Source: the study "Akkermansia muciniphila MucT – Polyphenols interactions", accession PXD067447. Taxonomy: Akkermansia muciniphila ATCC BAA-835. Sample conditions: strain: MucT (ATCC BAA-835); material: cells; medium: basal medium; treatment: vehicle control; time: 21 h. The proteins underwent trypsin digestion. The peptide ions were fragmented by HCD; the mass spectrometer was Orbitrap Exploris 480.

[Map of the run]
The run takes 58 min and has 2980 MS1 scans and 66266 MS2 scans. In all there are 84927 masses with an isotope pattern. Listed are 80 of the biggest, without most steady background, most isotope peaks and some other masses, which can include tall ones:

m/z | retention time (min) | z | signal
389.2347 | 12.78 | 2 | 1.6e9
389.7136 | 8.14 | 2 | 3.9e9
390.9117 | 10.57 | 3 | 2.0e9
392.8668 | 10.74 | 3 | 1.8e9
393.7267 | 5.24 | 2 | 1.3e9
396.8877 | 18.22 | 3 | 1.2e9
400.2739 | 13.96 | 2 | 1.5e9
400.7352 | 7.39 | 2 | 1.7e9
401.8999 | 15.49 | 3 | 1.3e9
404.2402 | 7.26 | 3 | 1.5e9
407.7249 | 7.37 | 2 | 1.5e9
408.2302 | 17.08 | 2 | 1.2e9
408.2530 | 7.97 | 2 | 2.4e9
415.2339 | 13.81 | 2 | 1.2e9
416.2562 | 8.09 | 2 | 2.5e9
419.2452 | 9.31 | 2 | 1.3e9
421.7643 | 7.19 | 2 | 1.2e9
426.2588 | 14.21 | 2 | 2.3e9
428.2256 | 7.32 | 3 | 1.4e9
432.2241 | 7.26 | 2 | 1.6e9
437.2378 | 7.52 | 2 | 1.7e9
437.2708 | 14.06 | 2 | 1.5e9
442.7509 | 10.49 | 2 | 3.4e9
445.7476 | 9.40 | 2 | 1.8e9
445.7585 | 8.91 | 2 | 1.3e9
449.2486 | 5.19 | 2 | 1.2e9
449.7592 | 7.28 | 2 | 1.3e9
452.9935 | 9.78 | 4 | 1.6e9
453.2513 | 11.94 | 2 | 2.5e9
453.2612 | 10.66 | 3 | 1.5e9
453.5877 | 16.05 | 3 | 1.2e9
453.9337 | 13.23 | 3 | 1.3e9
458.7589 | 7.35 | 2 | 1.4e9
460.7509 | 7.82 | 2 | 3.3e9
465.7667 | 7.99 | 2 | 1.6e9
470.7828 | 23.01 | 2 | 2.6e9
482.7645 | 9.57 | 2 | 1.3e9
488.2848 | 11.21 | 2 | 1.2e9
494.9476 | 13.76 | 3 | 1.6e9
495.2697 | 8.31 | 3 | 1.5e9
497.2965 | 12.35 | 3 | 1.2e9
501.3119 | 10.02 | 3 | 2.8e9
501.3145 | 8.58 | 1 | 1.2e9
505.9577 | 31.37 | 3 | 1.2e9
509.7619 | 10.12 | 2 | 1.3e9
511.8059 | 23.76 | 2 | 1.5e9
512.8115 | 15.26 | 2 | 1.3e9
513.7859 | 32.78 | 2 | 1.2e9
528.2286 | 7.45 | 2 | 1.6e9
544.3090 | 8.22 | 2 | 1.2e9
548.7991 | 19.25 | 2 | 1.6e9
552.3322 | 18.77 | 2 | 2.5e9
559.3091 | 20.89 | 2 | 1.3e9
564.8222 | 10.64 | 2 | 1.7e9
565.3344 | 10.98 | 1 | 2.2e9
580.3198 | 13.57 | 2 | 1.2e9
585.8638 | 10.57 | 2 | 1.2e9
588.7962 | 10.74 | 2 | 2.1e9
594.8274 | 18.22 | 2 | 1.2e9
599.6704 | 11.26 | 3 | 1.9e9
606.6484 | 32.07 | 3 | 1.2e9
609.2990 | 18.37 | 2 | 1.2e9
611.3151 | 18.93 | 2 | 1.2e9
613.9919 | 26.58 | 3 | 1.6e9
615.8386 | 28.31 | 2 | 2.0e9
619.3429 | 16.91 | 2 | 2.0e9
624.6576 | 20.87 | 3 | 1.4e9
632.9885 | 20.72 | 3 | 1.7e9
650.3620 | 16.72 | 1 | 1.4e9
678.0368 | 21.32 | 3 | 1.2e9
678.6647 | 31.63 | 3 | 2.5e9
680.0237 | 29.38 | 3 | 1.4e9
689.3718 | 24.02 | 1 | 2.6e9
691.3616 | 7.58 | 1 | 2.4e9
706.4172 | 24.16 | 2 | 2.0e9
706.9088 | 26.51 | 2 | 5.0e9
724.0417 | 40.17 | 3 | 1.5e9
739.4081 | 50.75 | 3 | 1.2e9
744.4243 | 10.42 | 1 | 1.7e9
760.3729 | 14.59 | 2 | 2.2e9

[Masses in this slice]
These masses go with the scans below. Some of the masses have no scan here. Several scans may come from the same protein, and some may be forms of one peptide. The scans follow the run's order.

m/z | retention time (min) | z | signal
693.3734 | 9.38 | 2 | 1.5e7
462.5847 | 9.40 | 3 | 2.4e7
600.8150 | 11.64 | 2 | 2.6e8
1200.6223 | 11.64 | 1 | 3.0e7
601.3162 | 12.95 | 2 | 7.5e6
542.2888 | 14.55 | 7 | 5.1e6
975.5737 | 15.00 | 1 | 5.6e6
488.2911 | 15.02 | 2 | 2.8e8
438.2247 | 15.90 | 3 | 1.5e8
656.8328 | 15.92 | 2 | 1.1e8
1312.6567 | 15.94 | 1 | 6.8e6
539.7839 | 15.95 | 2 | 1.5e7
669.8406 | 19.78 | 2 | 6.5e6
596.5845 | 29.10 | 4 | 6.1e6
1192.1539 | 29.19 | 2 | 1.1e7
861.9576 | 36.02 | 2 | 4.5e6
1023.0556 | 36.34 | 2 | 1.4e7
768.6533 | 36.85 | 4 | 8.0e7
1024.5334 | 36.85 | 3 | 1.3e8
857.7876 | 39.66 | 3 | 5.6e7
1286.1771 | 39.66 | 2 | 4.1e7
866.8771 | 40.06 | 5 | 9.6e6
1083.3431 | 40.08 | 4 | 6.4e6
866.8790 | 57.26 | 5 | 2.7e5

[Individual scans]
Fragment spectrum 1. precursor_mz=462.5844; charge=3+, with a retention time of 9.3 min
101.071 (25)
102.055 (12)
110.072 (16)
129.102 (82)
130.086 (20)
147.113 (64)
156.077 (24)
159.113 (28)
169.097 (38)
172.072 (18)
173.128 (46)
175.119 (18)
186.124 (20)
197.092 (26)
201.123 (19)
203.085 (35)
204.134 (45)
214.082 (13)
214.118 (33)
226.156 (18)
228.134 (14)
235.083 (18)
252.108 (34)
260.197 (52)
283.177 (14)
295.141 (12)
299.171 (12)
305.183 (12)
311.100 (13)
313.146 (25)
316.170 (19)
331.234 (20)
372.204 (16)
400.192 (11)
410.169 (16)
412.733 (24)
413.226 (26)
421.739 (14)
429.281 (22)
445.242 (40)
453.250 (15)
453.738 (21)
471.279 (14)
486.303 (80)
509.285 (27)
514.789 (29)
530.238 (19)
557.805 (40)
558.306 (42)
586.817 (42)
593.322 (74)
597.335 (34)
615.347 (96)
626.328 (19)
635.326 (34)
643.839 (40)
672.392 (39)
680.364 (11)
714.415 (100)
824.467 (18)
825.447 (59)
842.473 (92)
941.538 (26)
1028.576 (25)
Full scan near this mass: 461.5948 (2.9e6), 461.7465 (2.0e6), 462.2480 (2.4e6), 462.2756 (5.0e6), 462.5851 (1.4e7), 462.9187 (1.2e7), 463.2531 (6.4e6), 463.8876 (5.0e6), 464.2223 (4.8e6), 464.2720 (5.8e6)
Assignment: VNGSSVQVEGPKGK
Certainty: firm
Source protein: Large ribosomal subunit protein uL6 (rplF, B2UQM5)
Fragment matches:
- 714.415: y(7)
- 615.347: y(6)
- 842.473: y(8)
- 129.102: y(1)-H2O
- 486.303: y(5)
- 147.113: y(1)
- 825.447: y(8)-NH3
- 204.134: y(2)
- 558.306: y(11)^2
- 586.817: y(12)^2
- 643.839: y(13)^2
- 597.335: y(6)-H2O
- 635.326: y(13)-NH3^2
- 214.118: b(2)
- 514.789: y(10)^2
- 413.226: y(8)-NH3^2
- 941.538: y(9)
- 197.092: b(2)-NH3
- 1028.576: y(10)
- 101.071: immonium Q
- 412.733: y(8)-H2O^2
- 429.281: y(4)
- 130.086: y(1)-NH3
- 186.124: a(2)
- 824.467: y(8)-H2O
- 172.072: NG internal
- 226.156: PK internal
- 283.177: GPK internal
- 421.739: y(8)^2
- 471.279: y(9)^2
- 228.134: VQ internal
- 299.171: y(6)-H2O^2
- 102.055: immonium E

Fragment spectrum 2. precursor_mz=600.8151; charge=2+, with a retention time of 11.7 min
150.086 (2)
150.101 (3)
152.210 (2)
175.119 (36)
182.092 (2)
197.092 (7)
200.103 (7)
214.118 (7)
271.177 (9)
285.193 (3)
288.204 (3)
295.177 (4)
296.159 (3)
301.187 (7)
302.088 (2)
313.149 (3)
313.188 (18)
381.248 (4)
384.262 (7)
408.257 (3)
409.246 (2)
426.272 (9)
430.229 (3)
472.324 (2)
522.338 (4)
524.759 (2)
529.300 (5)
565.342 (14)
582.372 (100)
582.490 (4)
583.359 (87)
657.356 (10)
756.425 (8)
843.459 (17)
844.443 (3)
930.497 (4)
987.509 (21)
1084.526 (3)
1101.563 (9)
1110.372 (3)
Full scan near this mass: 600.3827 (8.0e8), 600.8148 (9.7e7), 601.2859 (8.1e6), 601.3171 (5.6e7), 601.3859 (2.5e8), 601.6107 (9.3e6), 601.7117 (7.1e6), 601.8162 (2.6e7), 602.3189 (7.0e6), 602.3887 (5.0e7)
Relative to scan 1, this peptide measures about 185.12 Da lighter. The peaks in common include that scan's b(2). Moved by the same mass: scan 1's y(5) to 301.187 (y(3) here), y(6) to 430.229 (y(4) here), y(7) to 529.300 (y(5) here), y(8) to 657.356 (y(6) here), y(9) to 756.425 (y(7) here).
Assignment: VNGSSVQVEGPK
Certainty: firm
Source protein: Large ribosomal subunit protein uL6 (rplF, B2UQM5)
Fragment matches:
- 987.509: y(10)
- 843.459: y(8)
- 657.356: y(6)
- 1101.563: y(11)
- 756.425: y(7)
- 197.092: b(2)-NH3
- 301.187: y(3)
- 214.118: b(2)
- 529.300: y(5)
- 930.497: y(9)
- 430.229: y(4)
- 1084.526: y(11)-NH3

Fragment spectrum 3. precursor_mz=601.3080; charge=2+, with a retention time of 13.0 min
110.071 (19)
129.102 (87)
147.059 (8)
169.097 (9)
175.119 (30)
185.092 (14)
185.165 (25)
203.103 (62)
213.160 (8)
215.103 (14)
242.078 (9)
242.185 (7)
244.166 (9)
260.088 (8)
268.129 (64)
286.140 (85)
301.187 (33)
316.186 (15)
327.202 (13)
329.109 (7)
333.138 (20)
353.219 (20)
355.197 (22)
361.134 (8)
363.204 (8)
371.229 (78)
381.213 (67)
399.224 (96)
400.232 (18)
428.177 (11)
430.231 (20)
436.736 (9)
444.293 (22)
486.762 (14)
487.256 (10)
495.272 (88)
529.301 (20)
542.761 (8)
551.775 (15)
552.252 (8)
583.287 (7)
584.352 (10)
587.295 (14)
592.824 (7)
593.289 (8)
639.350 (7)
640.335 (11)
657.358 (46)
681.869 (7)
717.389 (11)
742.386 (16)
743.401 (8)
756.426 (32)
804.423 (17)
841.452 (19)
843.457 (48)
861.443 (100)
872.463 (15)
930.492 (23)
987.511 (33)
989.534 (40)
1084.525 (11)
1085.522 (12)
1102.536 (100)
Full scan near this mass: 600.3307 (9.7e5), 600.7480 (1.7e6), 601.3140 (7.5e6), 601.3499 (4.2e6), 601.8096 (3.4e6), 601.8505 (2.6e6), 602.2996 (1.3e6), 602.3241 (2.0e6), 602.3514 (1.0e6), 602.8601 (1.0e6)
Compared with scan 2, this peptide measures about 0.99 Da heavier. Shared peaks include that scan's y(3), y(4), y(5), y(6), y(7), y(8), y(9) and y(10). Shifted by that mass: that scan's b(2) to 215.103, y(11) to 1102.536.
Assignment: VN(deam)GSSVQVEGPK
Certainty: firm
Source protein: Large ribosomal subunit protein uL6 (rplF, B2UQM5)
Fragment matches:
- 1102.536: y(11)
- 129.102: y(1)-H2O
- 286.140: VEG internal
- 268.129: VEG-H2O internal
- 843.457: y(8)
- 657.358: y(6)
- 301.187: y(3)
- 987.511: y(10)
- 756.426: y(7)
- 930.492: y(9)
- 529.301: y(5)
- 430.231: y(4)
- 551.775: y(11)^2
- 215.103: b(2)
- 327.202: VQV internal
- 1085.522: y(11)-NH3
- 428.177: b(5)-H2O
- 640.335: y(6)-NH3
- 1084.525: y(11)-H2O
- 242.078: N(deam)GS-H2O internal
- 244.166: y(2)
- 260.088: N(deam)GS internal
- 639.350: y(6)-H2O

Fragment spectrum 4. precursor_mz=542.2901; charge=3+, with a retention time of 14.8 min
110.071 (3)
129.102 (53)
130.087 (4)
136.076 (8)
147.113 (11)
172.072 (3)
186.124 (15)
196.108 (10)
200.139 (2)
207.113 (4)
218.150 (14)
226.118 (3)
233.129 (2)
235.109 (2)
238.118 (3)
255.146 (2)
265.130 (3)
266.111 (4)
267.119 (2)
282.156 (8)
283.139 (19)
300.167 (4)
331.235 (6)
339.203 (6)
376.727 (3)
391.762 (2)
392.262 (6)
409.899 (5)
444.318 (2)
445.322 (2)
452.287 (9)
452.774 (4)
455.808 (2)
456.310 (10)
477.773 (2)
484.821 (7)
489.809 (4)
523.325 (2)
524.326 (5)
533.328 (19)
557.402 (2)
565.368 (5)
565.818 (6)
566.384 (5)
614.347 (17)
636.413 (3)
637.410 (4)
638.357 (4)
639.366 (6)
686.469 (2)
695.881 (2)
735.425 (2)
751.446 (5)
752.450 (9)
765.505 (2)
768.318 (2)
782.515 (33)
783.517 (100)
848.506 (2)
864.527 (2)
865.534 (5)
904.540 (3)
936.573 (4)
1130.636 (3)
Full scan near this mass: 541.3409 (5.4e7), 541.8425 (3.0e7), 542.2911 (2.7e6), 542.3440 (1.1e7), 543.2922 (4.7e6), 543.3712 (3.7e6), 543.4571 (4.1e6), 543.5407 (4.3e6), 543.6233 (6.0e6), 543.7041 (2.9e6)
Assignment: AYYPPEPYKGKGVR
Certainty: tentative
Source protein: Large ribosomal subunit protein uL6 (rplF, B2UQM5), if the peptide is right
Fragment matches:
- 614.347: y(11)^2
- 136.076: immonium Y
- 565.818: y(10)^2
- 409.899: y(11)^3
- 207.113: a(2)
- 452.774: y(8)^2
- 1130.636: y(10)
- 904.540: y(8)
- 235.109: b(2)
- 695.881: y(12)^2
Apparently also in the isolation window: NGKPQLIIAK/2 at m/z 541.34, with y(1) 147.113, b(2) 172.072, y(2) 218.150, b(3) 300.167, y(3) 331.235, y(4) 444.318, y(5) 557.402, b(7) 751.446, y(7) 782.515

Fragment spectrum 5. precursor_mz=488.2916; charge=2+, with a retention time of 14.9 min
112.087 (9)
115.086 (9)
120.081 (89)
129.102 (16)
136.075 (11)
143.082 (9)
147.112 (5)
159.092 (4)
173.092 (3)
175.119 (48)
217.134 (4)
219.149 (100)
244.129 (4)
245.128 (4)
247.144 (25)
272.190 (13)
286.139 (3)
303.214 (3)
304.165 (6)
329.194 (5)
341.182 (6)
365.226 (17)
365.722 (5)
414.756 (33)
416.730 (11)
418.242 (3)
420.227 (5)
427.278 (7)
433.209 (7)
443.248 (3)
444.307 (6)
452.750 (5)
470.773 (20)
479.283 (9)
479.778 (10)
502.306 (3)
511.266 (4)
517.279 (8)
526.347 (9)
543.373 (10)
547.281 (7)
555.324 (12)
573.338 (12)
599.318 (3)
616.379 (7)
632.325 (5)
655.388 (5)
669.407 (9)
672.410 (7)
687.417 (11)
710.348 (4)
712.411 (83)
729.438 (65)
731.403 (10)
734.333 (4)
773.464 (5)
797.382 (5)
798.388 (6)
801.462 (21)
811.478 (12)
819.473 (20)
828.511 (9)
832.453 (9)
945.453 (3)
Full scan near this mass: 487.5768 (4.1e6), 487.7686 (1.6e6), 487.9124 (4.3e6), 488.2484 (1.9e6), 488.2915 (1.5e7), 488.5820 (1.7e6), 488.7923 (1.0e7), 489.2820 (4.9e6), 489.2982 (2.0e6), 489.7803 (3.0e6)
Assignment: FVGEVIRR
Certainty: firm
Source protein: Large ribosomal subunit protein uL6 (rplF, B2UQM5)
Fragment matches:
- 219.149: a(2)
- 120.081: immonium F
- 712.411: y(6)-NH3
- 729.438: y(6)
- 175.119: y(1)
- 414.756: y(7)^2
- 247.144: b(2)
- 801.462: b(7)
- 365.226: y(6)^2
- 272.190: y(4)^2
- 811.478: y(7)-NH3
- 543.373: y(4)
- 479.778: precursor-NH3^2
- 526.347: y(4)-NH3
- 828.511: y(7)
- 112.087: immonium R-NH3
- 479.283: precursor-H2O^2
- 672.410: y(5)
- 427.278: y(3)-NH3
- 433.209: b(4)
- 444.307: y(3)
- 304.165: b(3)
- 773.464: a(7)
- 655.388: y(5)-NH3
- 286.139: VGE internal
Apparently also in the isolation window: KQYPFSYEDRK/3 at m/z 487.58, with y(1) 147.112, y(2) 303.214, y(3) 418.242, b(3) 420.227, b(4) 517.279, y(4) 547.281, y(5) 710.348, y(6) 797.382

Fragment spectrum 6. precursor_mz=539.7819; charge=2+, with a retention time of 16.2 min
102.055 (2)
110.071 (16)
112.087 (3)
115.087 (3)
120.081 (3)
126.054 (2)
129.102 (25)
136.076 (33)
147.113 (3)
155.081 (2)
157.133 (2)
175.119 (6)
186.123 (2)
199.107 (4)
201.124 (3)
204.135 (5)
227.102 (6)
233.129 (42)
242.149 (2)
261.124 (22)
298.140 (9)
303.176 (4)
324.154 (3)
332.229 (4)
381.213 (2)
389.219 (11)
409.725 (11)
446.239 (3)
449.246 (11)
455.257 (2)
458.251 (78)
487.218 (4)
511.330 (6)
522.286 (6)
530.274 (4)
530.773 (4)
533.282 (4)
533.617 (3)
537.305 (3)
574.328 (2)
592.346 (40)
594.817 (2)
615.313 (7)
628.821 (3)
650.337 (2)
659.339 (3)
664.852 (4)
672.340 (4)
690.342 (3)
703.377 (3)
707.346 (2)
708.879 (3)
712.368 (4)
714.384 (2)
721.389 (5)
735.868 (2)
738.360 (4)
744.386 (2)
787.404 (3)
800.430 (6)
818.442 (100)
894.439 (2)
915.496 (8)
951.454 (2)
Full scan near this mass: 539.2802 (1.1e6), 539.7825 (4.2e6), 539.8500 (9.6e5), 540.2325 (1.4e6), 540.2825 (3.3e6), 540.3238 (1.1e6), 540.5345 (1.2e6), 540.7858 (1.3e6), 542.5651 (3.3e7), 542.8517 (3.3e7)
Assignment: YPPEPYKGK
Certainty: firm
Source protein: Large ribosomal subunit protein uL6 (rplF, B2UQM5)
Fragment matches:
- 818.442: y(7)
- 458.251: y(8)^2
- 233.129: a(2)
- 592.346: y(5)
- 136.076: immonium Y
- 129.102: y(1)-H2O
- 261.124: b(2)
- 389.219: PYK internal
- 409.725: y(7)^2
- 449.246: y(8)-H2O^2
- 915.496: y(8)
- 615.313: PEPYK internal
- 227.102: PE internal
- 800.430: y(7)-H2O
- 204.135: y(2)
- 721.389: y(6)
- 332.229: y(3)
- 712.368: PPEPYK internal
- 487.218: b(4)
- 530.773: precursor-H2O^2
- 199.107: PE-CO internal
- 672.340: PEPYKG internal
- 324.154: PPE internal
- 147.113: y(1)
- 703.377: y(6)-H2O
- 446.239: PYKG internal
- 186.123: y(2)-H2O
- 102.055: immonium E

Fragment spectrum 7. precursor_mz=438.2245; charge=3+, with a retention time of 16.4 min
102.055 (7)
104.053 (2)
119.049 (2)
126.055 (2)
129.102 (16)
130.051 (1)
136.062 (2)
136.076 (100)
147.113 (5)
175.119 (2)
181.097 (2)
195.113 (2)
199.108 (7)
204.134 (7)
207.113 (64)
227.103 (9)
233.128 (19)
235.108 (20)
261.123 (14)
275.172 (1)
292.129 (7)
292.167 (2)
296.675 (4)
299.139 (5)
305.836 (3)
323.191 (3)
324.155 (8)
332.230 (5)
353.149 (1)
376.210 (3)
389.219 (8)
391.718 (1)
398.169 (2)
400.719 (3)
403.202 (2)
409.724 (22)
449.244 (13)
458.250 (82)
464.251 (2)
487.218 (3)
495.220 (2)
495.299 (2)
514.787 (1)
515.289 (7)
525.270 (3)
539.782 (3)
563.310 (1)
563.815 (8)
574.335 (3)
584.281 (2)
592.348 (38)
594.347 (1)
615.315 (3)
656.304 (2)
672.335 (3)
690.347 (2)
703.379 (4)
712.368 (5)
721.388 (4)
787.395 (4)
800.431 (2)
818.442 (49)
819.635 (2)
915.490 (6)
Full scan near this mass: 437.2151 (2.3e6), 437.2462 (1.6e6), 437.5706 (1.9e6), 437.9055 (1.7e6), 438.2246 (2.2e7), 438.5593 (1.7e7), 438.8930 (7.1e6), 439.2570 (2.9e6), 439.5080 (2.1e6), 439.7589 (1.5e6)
Relative to scan 6, the neutral mass is about 234.10 Da heavier. Shared peaks include scan 6's y(2), y(3), y(5), y(6), y(7), y(7)^2, y(8) and y(8)^2. Moved by the same mass: that scan's b(2) to 495.220 (b(4) here).
Assignment: AYYPPEPYKGK
Certainty: firm
Source protein: Large ribosomal subunit protein uL6 (rplF, B2UQM5)
Fragment matches:
- 136.076: immonium Y
- 458.250: y(8)^2
- 207.113: a(2)
- 818.442: y(7)
- 592.348: y(5)
- 409.724: y(7)^2
- 235.108: b(2)
- 233.128: YP-CO internal
- 129.102: y(1)-H2O
- 261.123: YP internal
- 449.244: y(8)-H2O^2
- 227.103: PE internal
- 389.219: PYK internal
- 324.155: PPE internal
- 102.055: immonium E
- 204.134: y(2)
- 199.108: PE-CO internal
- 915.490: y(8)
- 332.230: y(3)
- 147.113: y(1)
- 712.368: PPEPYK internal
- 296.675: y(5)^2
- 703.379: y(6)-H2O
- 721.388: y(6)
- 305.836: y(8)^3
- 539.782: y(9)^2
- 615.315: PEPYK internal
- 400.719: y(7)-H2O^2
- 672.335: PEPYKG internal
- 487.218: YPPE internal
- 800.431: y(7)-H2O
- 195.113: PP internal
- 292.167: YK internal
- 398.169: b(3)
- 495.220: b(4)

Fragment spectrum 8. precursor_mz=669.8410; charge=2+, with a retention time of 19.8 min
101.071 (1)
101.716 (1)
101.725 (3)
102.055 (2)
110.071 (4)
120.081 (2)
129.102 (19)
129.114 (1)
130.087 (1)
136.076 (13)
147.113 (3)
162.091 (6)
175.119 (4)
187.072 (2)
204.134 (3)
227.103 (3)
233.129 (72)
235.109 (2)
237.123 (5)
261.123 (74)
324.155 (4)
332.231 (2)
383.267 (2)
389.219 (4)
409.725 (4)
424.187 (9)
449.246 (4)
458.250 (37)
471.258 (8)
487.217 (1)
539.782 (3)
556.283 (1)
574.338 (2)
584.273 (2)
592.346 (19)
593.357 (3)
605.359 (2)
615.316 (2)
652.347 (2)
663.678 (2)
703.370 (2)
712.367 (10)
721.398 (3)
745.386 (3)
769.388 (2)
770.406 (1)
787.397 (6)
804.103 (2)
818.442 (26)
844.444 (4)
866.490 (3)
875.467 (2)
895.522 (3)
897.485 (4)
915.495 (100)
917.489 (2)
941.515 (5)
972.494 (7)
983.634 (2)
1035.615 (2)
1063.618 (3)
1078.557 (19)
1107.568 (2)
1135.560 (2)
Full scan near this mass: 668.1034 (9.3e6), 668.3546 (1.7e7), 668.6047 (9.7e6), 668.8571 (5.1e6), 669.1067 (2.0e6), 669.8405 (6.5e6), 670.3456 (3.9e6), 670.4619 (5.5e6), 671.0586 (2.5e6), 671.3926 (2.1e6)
Compared with scan 7, this peptide measures about 26.02 Da heavier. Recurring here: scan 7's y(2), y(3), y(5), y(7), y(7)^2, y(8), y(8)^2 and y(9)^2. Shifted by that mass: that scan's b(2) to 261.123, b(3) to 424.187.
Assignment: (+26)-AYYPPEPYKGK
Certainty: fair
Source protein: Large ribosomal subunit protein uL6 (rplF, B2UQM5), if the peptide is right
Fragment matches:
- 915.495: y(8)
- 261.123: b(2)
- 233.129: a(2)
- 458.250: y(8)^2
- 818.442: y(7)
- 1078.557: y(9)
- 129.102: y(1)-H2O
- 592.346: y(5)
- 136.076: immonium Y
- 712.367: PPEPYK internal
- 424.187: b(3)
- 449.246: y(8)-H2O^2
- 897.485: y(8)-H2O
- 389.219: PYK internal
- 409.725: y(7)^2
- 324.155: PPE internal
- 539.782: y(9)^2
- 147.113: y(1)
- 204.134: y(2)
- 227.103: PE internal
- 102.055: immonium E
- 615.316: PEPYK internal
- 332.231: y(3)
- 584.273: PPEPY internal
- 487.217: YPPE internal
- 130.087: y(1)-NH3

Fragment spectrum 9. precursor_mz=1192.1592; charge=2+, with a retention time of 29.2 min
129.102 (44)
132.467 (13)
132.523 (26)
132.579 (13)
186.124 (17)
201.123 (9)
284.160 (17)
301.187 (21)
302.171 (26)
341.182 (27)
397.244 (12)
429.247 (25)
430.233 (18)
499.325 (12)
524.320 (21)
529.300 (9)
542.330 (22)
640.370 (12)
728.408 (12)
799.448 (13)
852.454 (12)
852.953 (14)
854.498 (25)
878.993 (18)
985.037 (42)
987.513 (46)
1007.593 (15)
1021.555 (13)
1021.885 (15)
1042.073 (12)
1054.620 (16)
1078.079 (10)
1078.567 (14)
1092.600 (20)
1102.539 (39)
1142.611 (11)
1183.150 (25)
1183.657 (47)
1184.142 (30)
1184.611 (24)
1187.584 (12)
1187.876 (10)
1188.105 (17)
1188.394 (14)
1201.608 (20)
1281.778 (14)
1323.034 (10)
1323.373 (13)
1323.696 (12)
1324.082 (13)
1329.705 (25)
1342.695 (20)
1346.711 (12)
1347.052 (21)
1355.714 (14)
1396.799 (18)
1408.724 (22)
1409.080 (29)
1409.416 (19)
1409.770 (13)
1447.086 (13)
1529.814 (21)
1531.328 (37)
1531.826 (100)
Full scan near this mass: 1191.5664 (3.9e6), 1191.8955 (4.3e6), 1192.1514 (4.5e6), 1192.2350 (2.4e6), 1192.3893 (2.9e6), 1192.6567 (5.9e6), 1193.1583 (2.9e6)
Against scan 3, this peptide measures about 1181.70 Da heavier. Recurring here: scan 3's y(3), y(4), y(5), y(10) and y(11). Moved by the same mass: scan 3's b(2) to 1396.799 (b(13) here).
Assignment: SITLPDKVTVKVN(deam)GSSVQVEGPK
Certainty: firm
Source protein: Large ribosomal subunit protein uL6 (rplF, B2UQM5)
Fragment matches:
- 1183.657: precursor-NH3^2
- 987.513: y(10)
- 129.102: y(1)-H2O
- 985.037: y(19)^2
- 1102.539: y(11)
- 341.182: PDK internal
- 302.171: b(3)
- 1329.705: y(13)
- 854.498: b(8)
- 1183.150: precursor-H2O^2
- 1529.814: y(15)
- 301.187: y(3)
- 1201.608: y(12)
- 878.993: y(17)^2
- 1396.799: b(13)
- 430.233: y(4)
- 284.160: b(3)-H2O
- 1054.620: b(10)
- 1281.778: b(12)
- 1042.073: b(20)^2
- 640.370: PDKVTV internal
- 397.244: b(4)-H2O
- 529.300: y(5)
- 201.123: b(2)

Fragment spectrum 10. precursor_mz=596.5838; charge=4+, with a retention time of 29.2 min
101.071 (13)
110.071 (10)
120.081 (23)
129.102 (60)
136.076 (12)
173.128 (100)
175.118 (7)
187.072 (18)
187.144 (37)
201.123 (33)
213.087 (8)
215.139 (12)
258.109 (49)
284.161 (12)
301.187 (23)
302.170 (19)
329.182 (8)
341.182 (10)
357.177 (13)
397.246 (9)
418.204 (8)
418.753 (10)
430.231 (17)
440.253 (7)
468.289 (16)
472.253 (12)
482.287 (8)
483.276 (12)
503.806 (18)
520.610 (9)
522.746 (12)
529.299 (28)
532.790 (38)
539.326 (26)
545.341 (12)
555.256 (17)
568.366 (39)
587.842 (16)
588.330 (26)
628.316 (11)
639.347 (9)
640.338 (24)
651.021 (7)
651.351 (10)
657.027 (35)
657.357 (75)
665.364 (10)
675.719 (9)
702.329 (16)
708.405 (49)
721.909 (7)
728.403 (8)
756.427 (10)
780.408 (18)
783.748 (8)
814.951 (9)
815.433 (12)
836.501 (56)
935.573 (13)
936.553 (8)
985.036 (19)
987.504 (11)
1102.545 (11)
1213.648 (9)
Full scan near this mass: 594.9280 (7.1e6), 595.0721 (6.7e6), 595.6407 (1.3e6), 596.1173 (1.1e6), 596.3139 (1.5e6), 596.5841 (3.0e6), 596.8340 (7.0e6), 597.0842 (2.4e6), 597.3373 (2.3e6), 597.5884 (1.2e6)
Same neutral mass as scan 9, at another charge and at about the same time. Recurring here: scan 9's b(2), b(3), y(3), y(4), y(5), y(10), y(11) and y(19)^2.
Assignment: SITLPDKVTVKVN(deam)GSSVQVEGPK
Certainty: good
Source protein: Large ribosomal subunit protein uL6 (rplF, B2UQM5)
Fragment matches:
- 173.128: a(2)
- 657.357: y(6)
- 129.102: y(1)-H2O
- 187.144: IT-CO internal
- 657.027: y(19)^3
- 201.123: b(2)
- 529.299: y(5)
- 640.338: y(6)-NH3
- 301.187: y(3)
- 302.170: b(3)
- 985.036: y(19)^2
- 187.072: EG internal
- 430.231: y(4)
- 101.071: immonium Q
- 357.177: QVE internal
- 284.161: b(3)-H2O
- 215.139: IT internal
- 1102.545: y(11)
- 987.504: y(10)
- 418.753: b(8)-H2O^2
- 341.182: PDK internal
- 756.427: y(7)
- 814.951: y(16)^2
- 397.246: b(4)-H2O
- 639.347: y(6)-H2O
- 329.182: y(6)^2
- 213.087: PD internal
- 728.403: y(21)^3
- 440.253: PDKV internal

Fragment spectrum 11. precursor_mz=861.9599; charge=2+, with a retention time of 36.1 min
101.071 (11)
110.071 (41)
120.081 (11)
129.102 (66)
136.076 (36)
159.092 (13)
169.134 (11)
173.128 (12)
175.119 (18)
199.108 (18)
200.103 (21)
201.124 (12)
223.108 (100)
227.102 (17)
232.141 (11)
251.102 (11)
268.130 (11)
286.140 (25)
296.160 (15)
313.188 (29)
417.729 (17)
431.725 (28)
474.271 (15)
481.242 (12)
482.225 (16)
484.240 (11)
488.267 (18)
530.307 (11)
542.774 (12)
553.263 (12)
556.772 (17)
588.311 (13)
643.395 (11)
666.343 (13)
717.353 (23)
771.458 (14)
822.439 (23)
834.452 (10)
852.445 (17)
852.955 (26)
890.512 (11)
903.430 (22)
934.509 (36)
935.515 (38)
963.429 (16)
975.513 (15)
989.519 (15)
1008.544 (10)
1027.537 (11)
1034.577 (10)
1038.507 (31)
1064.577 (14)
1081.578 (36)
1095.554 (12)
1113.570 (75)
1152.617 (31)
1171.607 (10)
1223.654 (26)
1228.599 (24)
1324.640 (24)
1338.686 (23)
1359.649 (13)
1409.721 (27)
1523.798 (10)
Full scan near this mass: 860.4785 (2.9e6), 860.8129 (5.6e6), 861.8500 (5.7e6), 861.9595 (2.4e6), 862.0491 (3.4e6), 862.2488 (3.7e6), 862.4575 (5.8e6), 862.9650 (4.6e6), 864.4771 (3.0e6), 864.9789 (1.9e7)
Assignment: SLLNNM(ox)VIGVSEGFVK
Certainty: good
Source protein: Large ribosomal subunit protein uL6 (rplF, B2UQM5)
Fragment matches:
- 129.102: y(1)-H2O
- 935.515: y(9)
- 1409.721: y(13)
- 852.955: precursor-H2O^2
- 822.439: y(8)
- 666.343: y(6)
- 201.124: b(2)
- 173.128: a(2)
- 120.081: immonium F
- 1034.577: y(10)
Apparently also in the isolation window: QALADAAFYQLQQVR/2 at m/z 861.45, with y(1) 175.119, b(2) 200.103, b(3) 313.188, y(4) 530.307, y(7) 934.509, y(8) 1081.578, y(9) 1152.617, y(10) 1223.654, y(11) 1338.686

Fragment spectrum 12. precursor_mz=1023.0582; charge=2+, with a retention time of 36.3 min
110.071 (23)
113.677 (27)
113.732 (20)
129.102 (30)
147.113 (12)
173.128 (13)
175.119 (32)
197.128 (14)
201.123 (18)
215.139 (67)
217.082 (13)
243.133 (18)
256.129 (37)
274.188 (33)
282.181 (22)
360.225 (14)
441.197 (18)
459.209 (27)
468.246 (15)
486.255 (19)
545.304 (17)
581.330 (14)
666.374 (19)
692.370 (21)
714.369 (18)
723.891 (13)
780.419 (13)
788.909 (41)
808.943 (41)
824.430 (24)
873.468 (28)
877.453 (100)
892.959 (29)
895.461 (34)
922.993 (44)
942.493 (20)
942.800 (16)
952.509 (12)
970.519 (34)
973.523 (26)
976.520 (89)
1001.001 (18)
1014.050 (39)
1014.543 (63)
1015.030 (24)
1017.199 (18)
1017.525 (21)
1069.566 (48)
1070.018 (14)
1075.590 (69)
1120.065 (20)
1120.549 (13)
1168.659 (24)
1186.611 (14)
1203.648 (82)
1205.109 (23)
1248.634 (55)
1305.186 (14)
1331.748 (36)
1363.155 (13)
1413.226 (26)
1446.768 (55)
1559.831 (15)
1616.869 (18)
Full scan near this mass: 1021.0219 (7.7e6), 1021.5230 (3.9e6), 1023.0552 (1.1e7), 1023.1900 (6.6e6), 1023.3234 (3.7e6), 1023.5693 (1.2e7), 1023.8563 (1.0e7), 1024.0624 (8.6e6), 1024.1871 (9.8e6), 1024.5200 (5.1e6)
Assignment: VTVEGIDKQVVGQFAAEVR
Certainty: firm
Source protein: Large ribosomal subunit protein uL6 (rplF, B2UQM5)
Fragment matches:
- 877.453: y(8)
- 976.520: y(9)
- 1203.648: y(11)
- 1075.590: y(10)
- 1014.543: precursor-NH3^2
- 1446.768: y(13)
- 922.993: y(17)^2
- 808.943: y(15)^2
- 1014.050: precursor-H2O^2
- 1331.748: y(12)
- 970.519: b(9)
- 274.188: y(2)
- 175.119: y(1)
- 873.468: y(16)^2
- 973.523: y(18)^2
- 1168.659: b(11)
- 282.181: b(3)-H2O
- 692.370: y(6)
- 486.255: b(5)
- 666.374: y(12)^2
- 1616.869: y(15)
- 201.123: b(2)
- 714.369: b(7)
- 545.304: y(5)
- 468.246: b(5)-H2O
- 581.330: b(6)-H2O
- 1186.611: y(11)-NH3
- 173.128: a(2)
- 780.419: y(14)^2
- 723.891: y(13)^2
- 952.509: b(9)-H2O

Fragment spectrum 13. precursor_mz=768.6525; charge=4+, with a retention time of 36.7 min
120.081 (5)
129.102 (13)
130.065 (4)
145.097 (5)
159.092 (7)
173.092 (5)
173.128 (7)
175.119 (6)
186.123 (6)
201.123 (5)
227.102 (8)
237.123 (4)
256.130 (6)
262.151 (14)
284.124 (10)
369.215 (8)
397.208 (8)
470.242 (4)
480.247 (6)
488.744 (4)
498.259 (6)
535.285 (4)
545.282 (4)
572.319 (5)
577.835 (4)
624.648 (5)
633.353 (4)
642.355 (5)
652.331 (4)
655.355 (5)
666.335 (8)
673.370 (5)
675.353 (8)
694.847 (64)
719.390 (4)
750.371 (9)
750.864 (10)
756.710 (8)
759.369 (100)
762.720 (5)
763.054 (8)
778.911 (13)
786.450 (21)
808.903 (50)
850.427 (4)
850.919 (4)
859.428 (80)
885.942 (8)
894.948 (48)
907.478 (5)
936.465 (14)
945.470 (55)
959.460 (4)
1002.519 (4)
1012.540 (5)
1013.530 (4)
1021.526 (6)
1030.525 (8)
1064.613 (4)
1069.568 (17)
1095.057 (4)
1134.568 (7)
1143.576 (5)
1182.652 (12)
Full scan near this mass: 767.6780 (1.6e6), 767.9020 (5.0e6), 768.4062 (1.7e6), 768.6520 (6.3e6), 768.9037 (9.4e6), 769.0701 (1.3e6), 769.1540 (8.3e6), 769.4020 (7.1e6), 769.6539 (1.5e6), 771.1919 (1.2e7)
Assignment: GKLSWTLPEGITATVEGNQLSVDRAGESR
Certainty: firm
Source protein: Large ribosomal subunit protein uL6 (rplF, B2UQM5)
Fragment matches:
- 759.369: y(14)^2
- 859.428: y(16)^2
- 694.847: y(13)^2
- 945.470: y(18)^2
- 808.903: y(15)^2
- 894.948: y(17)^2
- 786.450: b(7)
- 1069.568: b(10)
- 936.465: y(18)-H2O^2
- 262.151: y(2)
- 1182.652: b(11)
- 284.124: PEG internal
- 750.371: y(14)-H2O^2
- 675.353: y(6)
- 666.335: y(12)^2
- 885.942: y(17)-H2O^2
- 397.208: LPEG internal
- 1030.525: y(20)^2
- 763.054: y(22)^3 M+1
- 369.215: b(4)-NH3
- 227.102: PE internal
- 173.128: LS-CO internal
- 159.092: immonium W
- 1134.568: y(22)-H2O^2
- 175.119: y(1)
- 1021.526: y(20)-H2O^2
- 186.123: b(2)
- 498.259: b(9)-NH3^2
- 1143.576: y(22)^2
- 673.370: b(6)
- 762.720: y(22)^3
- 572.319: b(5)
- 201.123: LS internal
- 1012.540: b(9)
- 145.097: TA-CO internal
- 642.355: b(12)^2
- 173.092: TA internal
- 655.355: b(6)-H2O
- 545.282: y(10)^2
- 850.919: y(16)-NH3^2
- 850.427: y(16)-H2O^2
- 959.460: y(9)-NH3
- 535.285: b(10)^2
- 719.390: b(14)-H2O^2
- 633.353: b(12)-H2O^2
- 488.744: y(9)^2

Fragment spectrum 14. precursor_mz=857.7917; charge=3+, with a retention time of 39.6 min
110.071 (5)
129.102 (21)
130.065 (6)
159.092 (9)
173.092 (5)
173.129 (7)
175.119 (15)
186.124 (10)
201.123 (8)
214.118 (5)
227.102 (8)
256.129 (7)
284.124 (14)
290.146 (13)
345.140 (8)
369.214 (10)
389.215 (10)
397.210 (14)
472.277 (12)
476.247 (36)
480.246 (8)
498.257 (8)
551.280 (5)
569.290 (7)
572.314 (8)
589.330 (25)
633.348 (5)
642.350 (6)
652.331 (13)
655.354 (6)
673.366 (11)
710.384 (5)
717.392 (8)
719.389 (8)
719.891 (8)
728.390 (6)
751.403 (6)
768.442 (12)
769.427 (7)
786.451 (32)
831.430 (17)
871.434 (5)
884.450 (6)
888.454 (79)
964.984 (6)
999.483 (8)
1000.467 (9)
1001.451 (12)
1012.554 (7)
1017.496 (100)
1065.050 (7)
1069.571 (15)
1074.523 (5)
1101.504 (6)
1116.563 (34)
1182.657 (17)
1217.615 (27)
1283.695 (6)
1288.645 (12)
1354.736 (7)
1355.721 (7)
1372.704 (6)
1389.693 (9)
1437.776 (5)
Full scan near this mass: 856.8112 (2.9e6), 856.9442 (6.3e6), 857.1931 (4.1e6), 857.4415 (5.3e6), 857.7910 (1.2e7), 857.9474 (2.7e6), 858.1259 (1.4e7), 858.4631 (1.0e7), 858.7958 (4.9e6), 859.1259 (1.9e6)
Compared with scan 13, the neutral mass is about 500.23 Da lighter. Shared peaks include that scan's b(5), b(6), b(7), b(9), b(10), b(11), b(12)^2 and y(1).
Assignment: GKLSWTLPEGITATVEGNQLSVDR
Certainty: good
Source protein: Large ribosomal subunit protein uL6 (rplF, B2UQM5)
Fragment matches:
- 1017.496: y(9)
- 888.454: y(8)
- 476.247: y(4)
- 1116.563: y(10)
- 786.451: b(7)
- 1217.615: y(11)
- 589.330: y(5)
- 831.430: y(7)
- 1182.657: b(11)
- 1069.571: b(10)
- 175.119: y(1)
- 284.124: PEG internal
- 397.210: LPEG internal
- 290.146: y(2)
- 768.442: b(7)-H2O
- 1288.645: y(12)
- 673.366: b(6)
- 369.214: b(4)-NH3
- 389.215: y(3)
- 186.124: b(2)
- 1000.467: y(9)-NH3
- 1389.693: y(13)
- 159.092: immonium W
- 498.257: b(9)-NH3^2
- 999.483: y(9)-H2O
- 717.392: y(6)
- 201.123: LS internal
- 227.102: PE internal
- 719.891: b(14)-NH3^2
- 572.314: b(5)
- 719.389: b(14)-H2O^2
- 173.129: LS-CO internal
- 1012.554: b(9)
- 769.427: b(7)-NH3
- 569.290: PEGITA internal
- 1354.736: b(13)
- 655.354: b(6)-H2O
- 1283.695: b(12)
- 728.390: b(14)^2
- 884.450: y(17)-H2O^2
- 642.350: b(12)^2
- 871.434: y(8)-NH3
- 633.348: b(12)-H2O^2
- 173.092: TA internal
- 1437.776: b(14)-H2O

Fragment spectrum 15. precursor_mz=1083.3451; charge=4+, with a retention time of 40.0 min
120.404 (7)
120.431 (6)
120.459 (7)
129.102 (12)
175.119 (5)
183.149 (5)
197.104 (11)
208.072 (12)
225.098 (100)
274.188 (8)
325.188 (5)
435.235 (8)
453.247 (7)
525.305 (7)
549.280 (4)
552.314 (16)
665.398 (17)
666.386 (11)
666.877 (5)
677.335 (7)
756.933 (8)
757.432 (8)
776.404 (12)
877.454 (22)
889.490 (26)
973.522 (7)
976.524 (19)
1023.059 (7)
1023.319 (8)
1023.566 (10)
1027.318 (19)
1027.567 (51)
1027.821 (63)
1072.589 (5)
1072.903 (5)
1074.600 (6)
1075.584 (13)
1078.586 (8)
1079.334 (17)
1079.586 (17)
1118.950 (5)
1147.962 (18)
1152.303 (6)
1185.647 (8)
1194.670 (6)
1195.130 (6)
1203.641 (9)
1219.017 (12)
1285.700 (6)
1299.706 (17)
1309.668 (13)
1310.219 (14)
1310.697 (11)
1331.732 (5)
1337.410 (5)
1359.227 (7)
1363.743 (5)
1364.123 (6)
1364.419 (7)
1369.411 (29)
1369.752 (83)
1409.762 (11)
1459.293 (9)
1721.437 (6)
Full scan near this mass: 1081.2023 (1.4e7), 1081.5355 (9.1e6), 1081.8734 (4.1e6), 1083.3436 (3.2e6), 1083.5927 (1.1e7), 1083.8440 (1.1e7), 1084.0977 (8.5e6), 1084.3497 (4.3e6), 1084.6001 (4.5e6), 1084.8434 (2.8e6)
Compared with scan 12, this peptide measures about 2285.25 Da heavier. Recurring here: scan 12's y(2), y(8), y(9), y(10), y(11), y(12), y(12)^2 and y(18)^2.
Assignment: SHPINQVIPEGLKVTVTENTKVTVEGIDKQVVGQFAAEVR
Certainty: firm
Source protein: Large ribosomal subunit protein uL6 (rplF, B2UQM5)
Fragment matches:
- 225.098: b(2)
- 1369.752: y(38)^3 M+1
- 1027.821: y(38)^4 M+2
- 1027.567: y(38)^4 M+1
- 1369.411: y(38)^3
- 889.490: b(8)
- 877.454: y(8)
- 1027.318: y(38)^4
- 976.524: y(9)
- 1147.962: y(32)^3
- 1079.586: b(20)^2
- 665.398: PINQVI internal
- 552.314: PINQV internal
- 1075.584: y(10)
- 776.404: b(7)
- 1409.762: y(26)^2
- 666.386: y(12)^2
- 197.104: a(2)
- 1023.566: y(19)^2 M+1
- 1203.641: y(11)
- 1459.293: y(27)^2
- 1185.647: y(33)^3
- 757.432: b(14)^2 M+1
- 274.188: y(2)
- 756.933: b(14)^2
- 1078.586: y(20)-NH3^2
- 435.235: b(4)
- 1359.227: y(25)^2
- 677.335: b(6)
- 453.247: PINQ internal
- 1023.059: y(19)^2
- 973.522: y(18)^2
- 525.305: PEGLK internal
- 1285.700: b(12)
- 1194.670: y(22)^2
- 1721.437: y(32)^2
- 175.119: y(1)
- 1118.950: b(31)^3
- 1072.589: y(30)^3
- 325.188: PIN internal
- 1331.732: y(12)
- 549.280: b(5)

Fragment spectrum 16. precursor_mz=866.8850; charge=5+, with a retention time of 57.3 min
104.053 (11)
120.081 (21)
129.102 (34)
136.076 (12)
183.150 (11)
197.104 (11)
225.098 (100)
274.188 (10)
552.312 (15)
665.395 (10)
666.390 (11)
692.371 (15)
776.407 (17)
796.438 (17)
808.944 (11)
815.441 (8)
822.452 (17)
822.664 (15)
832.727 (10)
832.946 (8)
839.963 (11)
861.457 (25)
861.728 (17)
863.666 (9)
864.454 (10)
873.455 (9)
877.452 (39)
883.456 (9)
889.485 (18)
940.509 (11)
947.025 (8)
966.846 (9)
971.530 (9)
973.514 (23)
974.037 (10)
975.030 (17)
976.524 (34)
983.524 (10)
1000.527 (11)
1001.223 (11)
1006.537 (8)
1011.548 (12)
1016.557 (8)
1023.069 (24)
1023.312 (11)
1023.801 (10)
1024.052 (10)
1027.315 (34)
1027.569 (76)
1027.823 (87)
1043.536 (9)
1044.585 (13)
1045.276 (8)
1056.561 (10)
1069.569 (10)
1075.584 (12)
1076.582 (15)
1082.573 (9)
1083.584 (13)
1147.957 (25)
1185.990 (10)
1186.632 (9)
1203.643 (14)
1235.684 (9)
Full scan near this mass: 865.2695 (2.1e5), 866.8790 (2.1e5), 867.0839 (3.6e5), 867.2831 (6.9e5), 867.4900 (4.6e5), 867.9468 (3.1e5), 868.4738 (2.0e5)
Same neutral mass as scan 15, in a different charge state, but 17 min later. The peaks in common include scan 15's y(2), y(8), y(9), y(10), y(11), y(18)^2, y(19)^2 and y(32)^3.
Assignment: SHPINQVIPEGLKVTVTENTKVTVEGIDKQVVGQFAAEVR
Certainty: good
Source protein: Large ribosomal subunit protein uL6 (rplF, B2UQM5)
Fragment matches:
- 225.098: b(2)
- 877.452: y(8)
- 976.524: y(9)
- 1147.957: y(32)^3
- 1023.069: y(19)^2
- 973.514: y(18)^2
- 120.081: immonium F
- 889.485: b(8)
- 776.407: b(7)
- 552.312: PINQV internal
- 692.371: y(6)
- 1076.582: y(10) M+1
- 1203.643: y(11)
- 1075.584: y(10)
- 197.104: a(2)
- 808.944: y(15)^2
- 1000.527: b(28)^3
- 665.395: PINQVI internal
- 274.188: y(2)
- 864.454: y(16)-H2O^2
- 873.455: y(16)^2
- 1186.632: y(11)-NH3

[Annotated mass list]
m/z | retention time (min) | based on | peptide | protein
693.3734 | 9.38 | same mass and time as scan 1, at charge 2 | VNGSSVQVEGPKGK | rplF
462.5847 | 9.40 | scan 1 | VNGSSVQVEGPKGK | rplF
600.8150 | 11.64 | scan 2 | VNGSSVQVEGPK | rplF
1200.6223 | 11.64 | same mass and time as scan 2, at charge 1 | VNGSSVQVEGPK | rplF
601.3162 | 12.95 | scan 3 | VN(deam)GSSVQVEGPK | rplF
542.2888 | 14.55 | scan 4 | AYYPPEPYKGKGVR (uncertain) | rplF, if the peptide is right
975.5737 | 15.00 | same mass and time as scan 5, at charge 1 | FVGEVIRR | rplF
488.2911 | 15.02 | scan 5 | FVGEVIRR | rplF
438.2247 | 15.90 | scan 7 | AYYPPEPYKGK | rplF
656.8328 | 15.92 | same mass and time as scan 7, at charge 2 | AYYPPEPYKGK | rplF
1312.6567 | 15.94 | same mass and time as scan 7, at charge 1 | AYYPPEPYKGK | rplF
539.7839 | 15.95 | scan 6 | YPPEPYKGK | rplF
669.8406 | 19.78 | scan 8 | (+26)-AYYPPEPYKGK (uncertain) | rplF, if the peptide is right
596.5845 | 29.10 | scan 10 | SITLPDKVTVKVN(deam)GSSVQVEGPK | rplF
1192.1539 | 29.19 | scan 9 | SITLPDKVTVKVN(deam)GSSVQVEGPK | rplF
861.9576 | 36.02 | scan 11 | SLLNNM(ox)VIGVSEGFVK | rplF
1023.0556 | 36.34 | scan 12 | VTVEGIDKQVVGQFAAEVR | rplF
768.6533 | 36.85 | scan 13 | GKLSWTLPEGITATVEGNQLSVDRAGESR | rplF
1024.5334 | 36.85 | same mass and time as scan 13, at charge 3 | GKLSWTLPEGITATVEGNQLSVDRAGESR | rplF
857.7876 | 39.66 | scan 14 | GKLSWTLPEGITATVEGNQLSVDR | rplF
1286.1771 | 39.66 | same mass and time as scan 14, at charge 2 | GKLSWTLPEGITATVEGNQLSVDR | rplF
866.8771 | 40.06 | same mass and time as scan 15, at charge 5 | SHPINQVIPEGLKVTVTENTKVTVEGIDKQVVGQFAAEVR | rplF
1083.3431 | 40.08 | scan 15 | SHPINQVIPEGLKVTVTENTKVTVEGIDKQVVGQFAAEVR | rplF
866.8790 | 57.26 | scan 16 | SHPINQVIPEGLKVTVTENTKVTVEGIDKQVVGQFAAEVR | rplF

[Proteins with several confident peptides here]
- Scans 1, 2, 3, 5, 6, 7, 9, 10, 11, 12, 13, 14, 15 and 16: 11 peptides of Large ribosomal subunit protein uL6 (rplF, B2UQM5). These scans cover residues 8-59, 70-85, 110-160 and 164-171 of its 179 residues. Scans 4 and 8 may belong here too.